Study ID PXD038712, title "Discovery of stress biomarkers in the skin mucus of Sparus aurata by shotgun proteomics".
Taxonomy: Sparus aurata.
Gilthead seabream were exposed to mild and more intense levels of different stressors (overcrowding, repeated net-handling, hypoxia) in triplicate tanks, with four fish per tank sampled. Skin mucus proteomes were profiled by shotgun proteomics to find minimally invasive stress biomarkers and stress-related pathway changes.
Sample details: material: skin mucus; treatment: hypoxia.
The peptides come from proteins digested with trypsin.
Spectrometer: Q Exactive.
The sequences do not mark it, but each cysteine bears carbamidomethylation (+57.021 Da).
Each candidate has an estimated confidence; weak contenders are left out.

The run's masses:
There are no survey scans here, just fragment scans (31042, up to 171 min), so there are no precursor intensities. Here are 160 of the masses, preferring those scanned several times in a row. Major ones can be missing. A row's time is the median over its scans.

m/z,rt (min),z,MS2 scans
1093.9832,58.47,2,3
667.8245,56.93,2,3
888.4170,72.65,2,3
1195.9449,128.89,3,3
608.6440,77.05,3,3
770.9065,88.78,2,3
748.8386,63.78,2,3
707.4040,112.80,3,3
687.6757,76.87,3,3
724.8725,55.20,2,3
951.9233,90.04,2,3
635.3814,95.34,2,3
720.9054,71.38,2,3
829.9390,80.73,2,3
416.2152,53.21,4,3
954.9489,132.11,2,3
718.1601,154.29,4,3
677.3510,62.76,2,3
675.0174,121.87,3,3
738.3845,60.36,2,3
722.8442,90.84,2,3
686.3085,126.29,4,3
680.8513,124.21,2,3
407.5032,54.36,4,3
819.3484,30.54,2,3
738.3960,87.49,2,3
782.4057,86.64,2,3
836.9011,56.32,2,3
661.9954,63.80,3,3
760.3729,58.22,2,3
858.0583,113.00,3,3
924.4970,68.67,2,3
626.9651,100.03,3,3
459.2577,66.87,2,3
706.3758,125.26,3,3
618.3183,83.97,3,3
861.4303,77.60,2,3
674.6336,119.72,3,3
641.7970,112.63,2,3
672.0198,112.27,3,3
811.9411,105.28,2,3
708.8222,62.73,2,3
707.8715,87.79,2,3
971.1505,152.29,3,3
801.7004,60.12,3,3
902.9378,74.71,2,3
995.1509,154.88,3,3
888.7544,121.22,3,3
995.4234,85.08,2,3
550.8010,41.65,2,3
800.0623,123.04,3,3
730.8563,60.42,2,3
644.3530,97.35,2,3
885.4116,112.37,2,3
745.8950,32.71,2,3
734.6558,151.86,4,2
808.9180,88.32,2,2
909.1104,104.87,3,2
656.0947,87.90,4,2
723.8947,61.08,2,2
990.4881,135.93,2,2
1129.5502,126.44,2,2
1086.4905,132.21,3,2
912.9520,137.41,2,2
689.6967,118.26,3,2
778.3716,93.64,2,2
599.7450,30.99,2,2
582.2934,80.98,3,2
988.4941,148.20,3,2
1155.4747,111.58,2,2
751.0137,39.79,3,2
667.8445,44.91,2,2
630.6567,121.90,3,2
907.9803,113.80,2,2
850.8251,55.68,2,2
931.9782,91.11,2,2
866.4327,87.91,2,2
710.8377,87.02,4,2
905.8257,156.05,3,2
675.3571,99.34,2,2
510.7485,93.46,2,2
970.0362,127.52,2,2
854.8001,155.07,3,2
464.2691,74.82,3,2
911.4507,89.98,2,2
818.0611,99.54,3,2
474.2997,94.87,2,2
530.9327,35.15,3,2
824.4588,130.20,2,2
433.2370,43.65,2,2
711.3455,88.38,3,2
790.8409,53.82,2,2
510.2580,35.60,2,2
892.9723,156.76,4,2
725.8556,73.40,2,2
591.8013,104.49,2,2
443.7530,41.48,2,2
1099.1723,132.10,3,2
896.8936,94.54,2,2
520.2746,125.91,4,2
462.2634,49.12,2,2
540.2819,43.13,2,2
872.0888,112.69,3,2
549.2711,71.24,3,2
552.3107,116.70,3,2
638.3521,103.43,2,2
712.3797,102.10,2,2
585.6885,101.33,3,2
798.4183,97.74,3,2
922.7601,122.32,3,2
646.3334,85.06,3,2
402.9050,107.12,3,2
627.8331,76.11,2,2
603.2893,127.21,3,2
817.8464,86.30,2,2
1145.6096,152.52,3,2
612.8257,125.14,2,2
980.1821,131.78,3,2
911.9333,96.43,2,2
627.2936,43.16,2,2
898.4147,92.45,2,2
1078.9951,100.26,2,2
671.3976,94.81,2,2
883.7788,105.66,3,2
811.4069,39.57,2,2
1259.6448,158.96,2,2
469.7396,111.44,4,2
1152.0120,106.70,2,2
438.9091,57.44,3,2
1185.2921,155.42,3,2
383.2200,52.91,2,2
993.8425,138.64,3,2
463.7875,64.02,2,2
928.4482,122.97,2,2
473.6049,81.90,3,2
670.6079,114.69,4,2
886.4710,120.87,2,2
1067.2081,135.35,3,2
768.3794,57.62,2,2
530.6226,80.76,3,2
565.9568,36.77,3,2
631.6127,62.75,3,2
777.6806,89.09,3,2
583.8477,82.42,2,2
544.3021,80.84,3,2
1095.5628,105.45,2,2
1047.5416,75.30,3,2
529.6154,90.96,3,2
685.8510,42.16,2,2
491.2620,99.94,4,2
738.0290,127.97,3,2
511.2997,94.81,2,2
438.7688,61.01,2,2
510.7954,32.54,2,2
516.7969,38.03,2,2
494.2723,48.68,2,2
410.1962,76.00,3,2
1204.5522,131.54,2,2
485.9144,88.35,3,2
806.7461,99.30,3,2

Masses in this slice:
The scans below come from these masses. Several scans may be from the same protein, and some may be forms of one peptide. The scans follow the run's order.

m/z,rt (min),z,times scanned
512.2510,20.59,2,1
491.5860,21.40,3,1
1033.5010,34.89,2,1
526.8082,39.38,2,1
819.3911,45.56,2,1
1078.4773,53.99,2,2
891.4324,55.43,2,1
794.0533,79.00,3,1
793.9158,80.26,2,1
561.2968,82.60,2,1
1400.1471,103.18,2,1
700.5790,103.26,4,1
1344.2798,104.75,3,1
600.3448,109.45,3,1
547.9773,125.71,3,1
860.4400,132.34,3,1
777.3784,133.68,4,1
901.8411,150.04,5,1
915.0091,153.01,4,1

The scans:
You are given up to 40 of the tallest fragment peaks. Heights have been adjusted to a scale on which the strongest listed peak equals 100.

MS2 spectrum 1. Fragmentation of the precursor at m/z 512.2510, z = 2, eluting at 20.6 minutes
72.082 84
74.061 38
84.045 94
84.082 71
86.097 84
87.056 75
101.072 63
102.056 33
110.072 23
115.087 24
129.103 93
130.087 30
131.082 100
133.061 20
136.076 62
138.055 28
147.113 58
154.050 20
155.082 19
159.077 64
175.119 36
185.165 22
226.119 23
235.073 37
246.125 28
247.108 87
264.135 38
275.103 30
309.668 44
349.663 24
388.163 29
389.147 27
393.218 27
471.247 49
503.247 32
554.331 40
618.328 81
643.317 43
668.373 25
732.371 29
Best hit: QYNPQM(ox)VK, 99%
From: Hypoxanthine phosphoribosyltransferase (HPRT1, A0A671X354)
Fragment annotation:
72.082  immonium V
84.045  immonium Q-NH3
84.082  immonium K-NH3
87.056  immonium N
101.072  a1
129.103  y1-H2O
130.087  y1-NH3
136.076  immonium Y
147.113  y1
264.135  a2
275.103  b2-NH3
309.668  y5++
388.163  b3-H2O
389.147  b3-NH3
393.218  y3
503.247  prec-H2O++
554.331  y5-CH4SO
618.328  y5
668.373  y6-CH4SO
732.371  y6

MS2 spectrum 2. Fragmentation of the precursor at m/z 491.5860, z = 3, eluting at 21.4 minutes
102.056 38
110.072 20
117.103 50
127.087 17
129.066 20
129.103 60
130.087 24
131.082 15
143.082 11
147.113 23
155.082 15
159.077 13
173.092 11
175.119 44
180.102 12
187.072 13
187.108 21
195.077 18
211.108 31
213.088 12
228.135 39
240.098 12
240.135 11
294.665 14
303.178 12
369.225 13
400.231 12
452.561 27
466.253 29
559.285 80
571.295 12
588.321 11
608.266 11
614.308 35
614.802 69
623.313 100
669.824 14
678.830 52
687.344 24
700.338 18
Best hit: VQQGETIEEGARR, 99%
From: Oxidized purine nucleoside triphosphate hydrolase (NUDT1, A0A671TUG4)
Fragment annotation:
102.056  immonium E
129.066  int(GA)
159.077  int(GE-CO)
175.119  y1
187.072  int(GE)
211.108  b2-NH3
228.135  b2
294.665  y5++
466.253  y8++
559.285  y10++
571.295  y5-NH3
588.321  y5
614.308  y11-H2O++
614.802  y11-NH3++
623.313  y11++
678.830  y12-NH3++
687.344  y12++
700.338  y6-NH3

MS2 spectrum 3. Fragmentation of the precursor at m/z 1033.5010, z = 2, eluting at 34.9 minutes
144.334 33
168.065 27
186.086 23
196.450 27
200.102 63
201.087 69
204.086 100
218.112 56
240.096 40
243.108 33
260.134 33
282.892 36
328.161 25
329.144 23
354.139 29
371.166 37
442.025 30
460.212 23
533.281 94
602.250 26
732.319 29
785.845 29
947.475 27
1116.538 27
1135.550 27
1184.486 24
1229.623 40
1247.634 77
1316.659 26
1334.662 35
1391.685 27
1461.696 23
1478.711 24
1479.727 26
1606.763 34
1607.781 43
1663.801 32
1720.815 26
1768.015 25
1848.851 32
Best hit: IGPQHPTTNSTLSGSQGGQQA, 90%
From: RAB2A, member RAS oncogene family (RAB2A, A0A671XT78)
Fragment annotation:
186.086  int(QG)
200.102  y2-H2O
201.087  y2-NH3
218.112  y2
243.108  int(QGG)
328.161  y3-H2O
329.144  y3-NH3
371.166  int(QGGQ)
460.212  y5
533.281  b5
732.319  y8
1116.538  b11-H2O
1229.623  b12-H2O
1247.634  b12
1316.659  b13-H2O
1334.662  b13
1391.685  b14
1461.696  b15-NH3
1478.711  b15
1479.727  b15 13C
1606.763  b16
1607.781  b16 13C
1663.801  b17
1720.815  b18
1848.851  b19

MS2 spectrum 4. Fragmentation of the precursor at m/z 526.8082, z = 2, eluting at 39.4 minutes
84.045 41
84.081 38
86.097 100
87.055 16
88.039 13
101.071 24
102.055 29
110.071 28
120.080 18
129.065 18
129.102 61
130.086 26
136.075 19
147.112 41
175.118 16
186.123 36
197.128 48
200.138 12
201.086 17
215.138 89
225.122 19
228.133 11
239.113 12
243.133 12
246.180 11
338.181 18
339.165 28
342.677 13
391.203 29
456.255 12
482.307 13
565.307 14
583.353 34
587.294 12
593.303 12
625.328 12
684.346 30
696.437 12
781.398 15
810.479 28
Best hit: EINITHVVK, 99%
From: Ribosomal protein S6 kinase (RPS6KA1, A0A671VA79)
Fragment annotation:
84.045  immonium E-H2O
84.081  immonium K-NH3
86.097  immonium L/I
87.055  immonium N
102.055  a1
110.071  immonium H
129.102  y1-H2O
130.086  y1-NH3
147.112  y1
200.138  int(IN-CO)
215.138  a2
225.122  b2-H2O
228.133  int(IN)
239.113  int(TH)
243.133  b2
246.180  y2
338.181  int(THV)
339.165  b3-H2O
482.307  y4
583.353  y5
696.437  y6
810.479  y7

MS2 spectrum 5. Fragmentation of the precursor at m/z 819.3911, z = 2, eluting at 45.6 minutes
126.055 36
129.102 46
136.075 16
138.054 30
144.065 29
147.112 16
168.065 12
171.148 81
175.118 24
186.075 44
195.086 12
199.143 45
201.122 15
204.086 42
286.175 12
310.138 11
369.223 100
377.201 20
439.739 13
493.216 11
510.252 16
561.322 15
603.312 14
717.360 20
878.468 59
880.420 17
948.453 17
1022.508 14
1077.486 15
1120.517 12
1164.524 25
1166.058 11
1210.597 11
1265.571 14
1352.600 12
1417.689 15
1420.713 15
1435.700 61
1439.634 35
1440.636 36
Best hit: VVSSTSEEEEALTEK, 99%
From: Oxidation resistance protein 1 (OXR1, A0A671VIS8)
Fragment annotation:
129.102  y1-H2O
147.112  y1
171.148  a2
199.143  b2
286.175  b3
377.201  y3
561.322  y5
948.453  y8
1077.486  y9
1164.524  y10
1265.571  y11
1352.600  y12
1439.634  y13
1440.636  y13 13C

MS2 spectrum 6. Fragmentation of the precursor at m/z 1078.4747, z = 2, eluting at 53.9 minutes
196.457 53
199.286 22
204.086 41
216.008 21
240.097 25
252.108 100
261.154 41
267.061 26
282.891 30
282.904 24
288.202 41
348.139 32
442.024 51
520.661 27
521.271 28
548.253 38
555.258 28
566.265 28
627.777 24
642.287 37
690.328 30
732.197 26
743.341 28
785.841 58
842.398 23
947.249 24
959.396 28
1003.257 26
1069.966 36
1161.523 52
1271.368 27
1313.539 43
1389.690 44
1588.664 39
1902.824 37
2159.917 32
Best hit: HNNTVGDTTNEEVTSYMNK via the M+2 peak, 90%
From: Non-muscle caldesmon-like (lsp1a, A0A671U8L8)
Fragment annotation:
252.108  b2
261.154  y2
348.139  b3-H2O
548.253  b5-H2O
555.258  y4
566.265  b5
642.287  y5
743.341  y6
785.841  y14-H2O++
842.398  y7
1588.664  y14
1902.824  y17

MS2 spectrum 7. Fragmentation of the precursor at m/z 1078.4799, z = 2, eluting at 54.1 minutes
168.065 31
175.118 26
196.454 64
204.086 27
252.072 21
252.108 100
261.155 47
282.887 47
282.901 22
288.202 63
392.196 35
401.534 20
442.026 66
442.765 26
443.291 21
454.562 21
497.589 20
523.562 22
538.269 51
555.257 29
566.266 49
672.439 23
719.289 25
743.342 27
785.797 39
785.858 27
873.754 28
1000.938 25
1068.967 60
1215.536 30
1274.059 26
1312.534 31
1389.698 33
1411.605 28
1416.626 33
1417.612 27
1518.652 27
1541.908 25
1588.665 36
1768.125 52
Best hit: HNNTVGDTTNEEVTSYMNK via the M+2 peak, 90%
From: Non-muscle caldesmon-like (lsp1a, A0A671U8L8)
Fragment annotation:
252.108  b2
261.155  y2
392.196  y3
538.269  a5
555.257  y4
566.266  b5
743.342  y6
1068.967  prec-NH3++
1312.534  b12
1411.605  b13
1416.626  y12
1588.665  y14

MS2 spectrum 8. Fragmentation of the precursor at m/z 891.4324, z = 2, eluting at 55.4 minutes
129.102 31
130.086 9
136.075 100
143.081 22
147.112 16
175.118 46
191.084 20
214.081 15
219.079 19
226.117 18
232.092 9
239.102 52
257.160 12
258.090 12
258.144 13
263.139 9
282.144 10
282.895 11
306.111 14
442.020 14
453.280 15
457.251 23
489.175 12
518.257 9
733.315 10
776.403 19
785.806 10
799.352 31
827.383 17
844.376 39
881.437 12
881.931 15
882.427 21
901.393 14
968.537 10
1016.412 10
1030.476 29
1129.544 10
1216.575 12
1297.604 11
Best hit: KPCVEQSVDLSYAER via the M+1 peak, 45%
From: Uridine 5'-monophosphate synthase (UMPS, A0A671V2M7), if the peptide is right
Fragment annotation:
136.075  immonium Y
175.118  y1
881.931  prec-H2O++
882.427  prec-NH3++

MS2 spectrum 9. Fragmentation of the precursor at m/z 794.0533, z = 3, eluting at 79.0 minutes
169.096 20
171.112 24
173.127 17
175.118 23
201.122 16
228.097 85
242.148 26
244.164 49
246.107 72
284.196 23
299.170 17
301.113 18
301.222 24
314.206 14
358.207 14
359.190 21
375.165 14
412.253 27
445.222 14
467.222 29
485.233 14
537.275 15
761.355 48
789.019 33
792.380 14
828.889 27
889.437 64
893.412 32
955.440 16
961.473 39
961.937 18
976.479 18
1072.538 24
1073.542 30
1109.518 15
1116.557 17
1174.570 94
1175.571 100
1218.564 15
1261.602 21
Best hit: SSALPAGSATPYNTTTVSNMANPK, 90%
From: Double-stranded RNA-binding protein Staufen homolog 1 (STAU1, A0A671U064)
Fragment annotation:
228.097  b3-H2O
244.164  y2
246.107  b3
358.207  y3
359.190  b4
375.165  int(PYN)
485.233  int(PAGSAT)
761.355  y7
961.473  y9

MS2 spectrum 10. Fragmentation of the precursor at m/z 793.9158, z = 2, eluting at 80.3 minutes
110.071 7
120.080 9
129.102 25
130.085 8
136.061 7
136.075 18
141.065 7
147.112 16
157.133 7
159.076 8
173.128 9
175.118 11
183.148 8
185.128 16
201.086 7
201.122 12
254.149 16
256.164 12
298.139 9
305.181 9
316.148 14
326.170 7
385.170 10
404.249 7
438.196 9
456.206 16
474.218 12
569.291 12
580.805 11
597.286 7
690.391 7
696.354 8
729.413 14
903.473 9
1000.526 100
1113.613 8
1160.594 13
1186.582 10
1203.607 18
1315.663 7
Best hit: ASLSDLPSSPEVVASK, 99%
From: Non-muscle caldesmon-like (lsp1a, A0A671U8L8)
Fragment annotation:
129.102  y1-H2O
130.085  y1-NH3
141.065  b2-H2O
147.112  y1
159.076  b2
173.128  int(SL-CO)
201.122  int(SL)
254.149  b3-H2O
298.139  int(LSD-H2O)
305.181  y3
316.148  int(LSD)
326.170  int(DLP)
404.249  y4
456.206  b5-H2O
474.218  b5
569.291  b6-H2O
597.286  int(PSSPEV)
729.413  y7
903.473  y9
1000.526  y10
1113.613  y11
1315.663  y13

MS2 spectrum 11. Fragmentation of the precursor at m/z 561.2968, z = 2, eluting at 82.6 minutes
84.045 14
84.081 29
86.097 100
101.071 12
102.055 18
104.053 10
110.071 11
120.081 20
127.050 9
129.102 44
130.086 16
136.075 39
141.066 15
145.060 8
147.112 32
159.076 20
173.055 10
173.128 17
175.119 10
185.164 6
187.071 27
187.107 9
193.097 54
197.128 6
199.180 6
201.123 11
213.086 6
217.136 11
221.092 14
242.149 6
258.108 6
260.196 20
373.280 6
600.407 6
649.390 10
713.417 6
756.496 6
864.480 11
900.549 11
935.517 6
Best hit: ADASQFELLK, 99%
From: Ribosomal protein S6 kinase (RPS6KA1, A0A671VA79)
Fragment annotation:
84.045  immonium E-H2O
84.081  immonium K-NH3
86.097  immonium L/I
101.071  immonium Q
102.055  immonium E
120.081  immonium F
129.102  y1-H2O
130.086  y1-NH3
147.112  y1
159.076  a2
187.071  b2
258.108  b3
260.196  y2
373.280  y3
649.390  y5
864.480  y7
935.517  y8

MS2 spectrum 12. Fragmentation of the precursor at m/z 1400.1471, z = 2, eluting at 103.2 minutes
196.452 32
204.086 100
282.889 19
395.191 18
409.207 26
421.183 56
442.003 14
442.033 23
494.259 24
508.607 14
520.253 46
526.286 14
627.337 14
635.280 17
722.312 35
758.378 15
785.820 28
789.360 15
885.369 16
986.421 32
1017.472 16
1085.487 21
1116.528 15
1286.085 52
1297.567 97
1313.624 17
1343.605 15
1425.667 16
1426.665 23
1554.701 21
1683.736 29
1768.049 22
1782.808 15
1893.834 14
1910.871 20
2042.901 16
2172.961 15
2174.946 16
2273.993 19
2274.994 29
Best hit: IDPTVTMMQVEEKPDVTYSDVGGCK, 99%
From: 26S proteasome regulatory subunit 7 (PSMC2, A0A671YF28)
Fragment annotation:
409.207  b4-H2O
421.183  y4
520.253  y5
526.286  b5
627.337  b6
635.280  y6
722.312  y7
758.378  b7
885.369  y8
986.421  y9
1017.472  b9
1085.487  y10
1116.528  b10
1286.085  y23++
1297.567  y12
1343.605  y24++
1425.667  y13
1426.665  y13 13C
1554.701  y14
1683.736  y15
1782.808  y16
1893.834  y17-NH3
1910.871  y17
2172.961  y19
2273.993  y20
2274.994  y20 13C

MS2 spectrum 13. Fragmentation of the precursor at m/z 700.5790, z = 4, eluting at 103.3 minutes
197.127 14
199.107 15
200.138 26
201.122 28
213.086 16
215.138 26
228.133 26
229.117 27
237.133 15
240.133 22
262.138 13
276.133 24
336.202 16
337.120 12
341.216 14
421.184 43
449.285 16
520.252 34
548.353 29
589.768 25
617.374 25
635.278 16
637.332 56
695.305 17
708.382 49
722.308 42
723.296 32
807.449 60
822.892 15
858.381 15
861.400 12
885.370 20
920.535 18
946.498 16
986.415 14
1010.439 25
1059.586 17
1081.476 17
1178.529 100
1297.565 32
Same neutral mass as scan 12, at another charge and at about the same time. Recurring here: scan 12's y4, y5, y6, y7, y8, y9 and y12.
Best hit: IDPTVTMMQVEEKPDVTYSDVGGCK, 90%
From: 26S proteasome regulatory subunit 7 (PSMC2, A0A671YF28)
Fragment annotation:
201.122  a2
229.117  b2
421.184  y4
520.252  y5
635.278  y6
722.308  y7
885.370  y8
986.415  y9
1178.529  y21-NH3++
1297.565  y12
Probable co-eluting peptide: VHVLVCVIPASTVSQMDDK (3+), giving b2 237.133, y2 262.138, b3 336.202, b4 449.285, b5 548.353, b6 708.382, y6 723.296, b7 807.449, b8 920.535, y9 1010.439, y10 1081.476

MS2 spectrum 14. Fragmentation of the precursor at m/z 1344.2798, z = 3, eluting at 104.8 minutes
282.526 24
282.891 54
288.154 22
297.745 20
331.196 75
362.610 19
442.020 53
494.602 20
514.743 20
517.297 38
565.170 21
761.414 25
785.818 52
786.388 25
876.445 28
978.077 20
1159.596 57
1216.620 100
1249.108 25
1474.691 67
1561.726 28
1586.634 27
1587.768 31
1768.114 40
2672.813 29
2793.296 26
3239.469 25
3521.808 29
Best hit: MSLSSSTSETTVTTKEEEDNN(deam)GNLEEGPSVDMLSVSPK, 25%; or MSLSSSTSETTVTTKEEEDNNGNLEEGPSVDMLSVSPK via the M+1 peak, 25%; or MSLSSSTSETTVTTKEEEDN(deam)NGNLEEGPSVDMLSVSPK, 5%
Deamidation and a 13C precursor both add about 1 Da.
From: ADP-ribosylation factor GTPase-activating protein 3 (ARFGAP3, A0A671VU95), if the peptide is right
Fragment annotation under the best match:
288.154  int(SLS)
331.196  y3
517.297  y5
761.414  y7
876.445  y8
1159.596  y11
1216.620  y12
1474.691  y14
1587.768  y15

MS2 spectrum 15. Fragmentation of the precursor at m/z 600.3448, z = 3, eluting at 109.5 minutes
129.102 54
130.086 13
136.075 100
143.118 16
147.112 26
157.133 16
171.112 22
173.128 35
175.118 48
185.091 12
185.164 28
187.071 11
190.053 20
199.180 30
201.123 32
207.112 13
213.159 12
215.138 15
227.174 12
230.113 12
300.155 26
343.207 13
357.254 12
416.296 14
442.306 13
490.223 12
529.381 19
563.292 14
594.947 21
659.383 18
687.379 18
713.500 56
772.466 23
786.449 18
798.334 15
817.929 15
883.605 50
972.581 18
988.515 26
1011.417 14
Best hit: QTNTQADGVGIIALLKR via the M+1 peak, 90%
From: ADP-sugar pyrophosphatase (NUDT5, A0A671XDM8)
Fragment annotation:
175.118  y1
230.113  b2
357.254  y6++
416.296  y3
442.306  y8++
529.381  y4
713.500  y6
798.334  b8-H2O
883.605  y8

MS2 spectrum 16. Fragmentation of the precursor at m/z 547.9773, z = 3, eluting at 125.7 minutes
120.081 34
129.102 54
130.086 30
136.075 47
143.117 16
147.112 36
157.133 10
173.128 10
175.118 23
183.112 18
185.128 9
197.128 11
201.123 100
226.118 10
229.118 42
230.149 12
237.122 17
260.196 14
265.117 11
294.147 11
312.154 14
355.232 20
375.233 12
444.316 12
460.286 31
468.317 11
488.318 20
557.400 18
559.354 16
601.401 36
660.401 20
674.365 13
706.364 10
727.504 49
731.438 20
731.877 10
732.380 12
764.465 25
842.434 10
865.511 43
Best hit: QTNTQADGVGIIALLK, 90%
From: ADP-sugar pyrophosphatase (NUDT5, A0A671XDM8)
Fragment annotation:
129.102  y1-H2O
130.086  y1-NH3
147.112  y1
260.196  y2
444.316  y4
557.400  y5
727.504  y7

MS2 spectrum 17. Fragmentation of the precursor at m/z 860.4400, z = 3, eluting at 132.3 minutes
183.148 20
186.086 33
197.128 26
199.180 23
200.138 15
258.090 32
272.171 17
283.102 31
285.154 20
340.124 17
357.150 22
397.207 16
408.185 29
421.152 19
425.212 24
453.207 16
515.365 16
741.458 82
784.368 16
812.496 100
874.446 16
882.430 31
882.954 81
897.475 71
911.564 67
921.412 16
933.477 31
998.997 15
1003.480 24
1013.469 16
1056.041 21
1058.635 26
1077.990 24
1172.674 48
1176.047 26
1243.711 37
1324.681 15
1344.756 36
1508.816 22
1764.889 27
Best hit: ANNGLLMTPCYTANFVAPEVLKR, 99%
From: Ribosomal protein S6 kinase (RPS6KA1, A0A671VA79)
Fragment annotation:
186.086  b2
200.138  y3-NH3++
258.090  int(PC)
283.102  b3-NH3
285.154  int(NGL)
340.124  b4-NH3
357.150  b4
397.207  int(VAPE)
421.152  int(PCY)
453.207  b5-NH3
515.365  y4
741.458  y6
812.496  y7
874.446  y15-NH3++
882.954  y15++
911.564  y8
933.477  y16++
998.997  y17++
1058.635  y9
1172.674  y10
1243.711  y11
1344.756  y12
1764.889  y15

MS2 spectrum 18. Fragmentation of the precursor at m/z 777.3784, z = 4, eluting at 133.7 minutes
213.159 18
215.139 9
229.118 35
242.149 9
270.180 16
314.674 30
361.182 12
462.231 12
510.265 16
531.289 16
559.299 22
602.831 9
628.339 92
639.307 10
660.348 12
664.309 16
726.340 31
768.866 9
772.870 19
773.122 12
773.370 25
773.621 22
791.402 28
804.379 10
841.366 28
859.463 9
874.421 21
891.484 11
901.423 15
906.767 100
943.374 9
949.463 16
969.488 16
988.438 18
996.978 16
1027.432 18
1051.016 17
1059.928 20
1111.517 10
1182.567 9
Best hit: EMKPPFRPAVARPDDTFYFDSEFTSR, 90%
From: Ribosomal protein S6 kinase (RPS6KA1, A0A671VA79)
Fragment annotation:
242.149  int(AVA)
510.265  y4
639.307  y5
726.340  y6
772.870  prec-H2O++++
773.122  prec-NH3++++
773.370  prec-NH3++++ 13C
773.621  prec-NH3++++ 13C2
841.366  y7
874.421  y22+++
906.767  y23+++
949.463  y24+++
969.488  b17-H2O++
988.438  y8
1051.016  b18-H2O++
1182.567  b20-NH3++

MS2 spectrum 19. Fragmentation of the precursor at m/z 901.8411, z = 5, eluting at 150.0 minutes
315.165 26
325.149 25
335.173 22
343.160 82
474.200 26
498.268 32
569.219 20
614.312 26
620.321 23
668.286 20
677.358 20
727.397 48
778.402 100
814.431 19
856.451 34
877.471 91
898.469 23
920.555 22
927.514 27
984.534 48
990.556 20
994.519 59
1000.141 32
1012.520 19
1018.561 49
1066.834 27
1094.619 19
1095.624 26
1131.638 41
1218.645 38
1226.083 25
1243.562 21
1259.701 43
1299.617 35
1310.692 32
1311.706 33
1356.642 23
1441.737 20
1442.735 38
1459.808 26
Best hit: none found

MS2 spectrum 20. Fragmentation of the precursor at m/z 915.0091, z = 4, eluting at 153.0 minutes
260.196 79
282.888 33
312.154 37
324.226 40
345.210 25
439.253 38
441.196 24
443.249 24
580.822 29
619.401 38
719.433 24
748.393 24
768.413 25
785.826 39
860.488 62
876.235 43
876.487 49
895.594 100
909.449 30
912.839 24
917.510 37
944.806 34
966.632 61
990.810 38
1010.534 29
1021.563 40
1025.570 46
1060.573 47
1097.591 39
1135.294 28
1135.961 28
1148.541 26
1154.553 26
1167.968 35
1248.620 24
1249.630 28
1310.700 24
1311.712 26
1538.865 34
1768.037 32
Best hit: GVPLLDTLDLTDNKLSELPADVFSHAPLVNLVLK, 90%
From: LRRCT domain-containing protein (A0A671WBN0)
Fragment annotation:
260.196  y2
324.226  int(PLL)
439.253  int(PLLD)
443.249  int(LLDT)
748.393  b14++
860.488  y16++
895.594  y8
966.632  y9
1021.563  y28+++
1097.591  y30+++
1135.294  y31+++
1310.700  y24++

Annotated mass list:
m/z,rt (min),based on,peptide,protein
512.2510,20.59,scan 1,QYNPQM(ox)VK,HPRT1
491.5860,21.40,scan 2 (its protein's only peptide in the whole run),VQQGETIEEGARR,NUDT1 (rests on one peptide)
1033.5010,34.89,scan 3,IGPQHPTTNSTLSGSQGGQQA,RAB2A
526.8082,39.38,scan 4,EINITHVVK,RPS6KA1
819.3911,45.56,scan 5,VVSSTSEEEEALTEK,OXR1
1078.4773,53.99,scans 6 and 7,HNNTVGDTTNEEVTSYMNK via the M+2 peak,lsp1a
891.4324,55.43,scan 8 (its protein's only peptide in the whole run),KPCVEQSVDLSYAER via the M+1 peak (only a guess),"UMPS, if the peptide is right (rests on one peptide)"
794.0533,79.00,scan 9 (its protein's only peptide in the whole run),SSALPAGSATPYNTTTVSNMANPK,STAU1 (rests on one peptide)
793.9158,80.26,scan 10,ASLSDLPSSPEVVASK,lsp1a
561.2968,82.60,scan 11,ADASQFELLK,RPS6KA1
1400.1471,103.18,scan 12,IDPTVTMMQVEEKPDVTYSDVGGCK,PSMC2
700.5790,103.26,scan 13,IDPTVTMMQVEEKPDVTYSDVGGCK,PSMC2
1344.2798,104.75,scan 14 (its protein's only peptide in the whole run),MSLSSSTSETTVTTKEEEDNN(deam)GNLEEGPSVDMLSVSPK (only a guess),"ARFGAP3, if the peptide is right (rests on one peptide)"
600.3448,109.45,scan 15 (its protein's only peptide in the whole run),QTNTQADGVGIIALLKR via the M+1 peak,NUDT5 (rests on one peptide)
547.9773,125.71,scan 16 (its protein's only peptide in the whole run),QTNTQADGVGIIALLK,NUDT5 (rests on one peptide)
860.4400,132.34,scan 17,ANNGLLMTPCYTANFVAPEVLKR,RPS6KA1
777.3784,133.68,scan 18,EMKPPFRPAVARPDDTFYFDSEFTSR,RPS6KA1
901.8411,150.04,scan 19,unknown,-
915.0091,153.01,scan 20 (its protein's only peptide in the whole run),GVPLLDTLDLTDNKLSELPADVFSHAPLVNLVLK,LRRCT domain-containing protein (A0A671WBN0) (rests on one peptide)

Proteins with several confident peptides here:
- Scans 4, 11, 17 and 18: 4 peptides of Ribosomal protein S6 kinase (RPS6KA1, A0A671VA79). These scans cover residues 71-79, 85-94, 361-386 and 594-616 of its 763 residues.
- Scans 6, 7 and 10: 2 peptides of Non-muscle caldesmon-like (lsp1a, A0A671U8L8). These scans cover residues 226-244 and 428-443 of its 567 residues.
- Scans 15 and 16: 2 peptides of ADP-sugar pyrophosphatase (NUDT5, A0A671XDM8). These scans cover residues 53-69 of its 215 residues.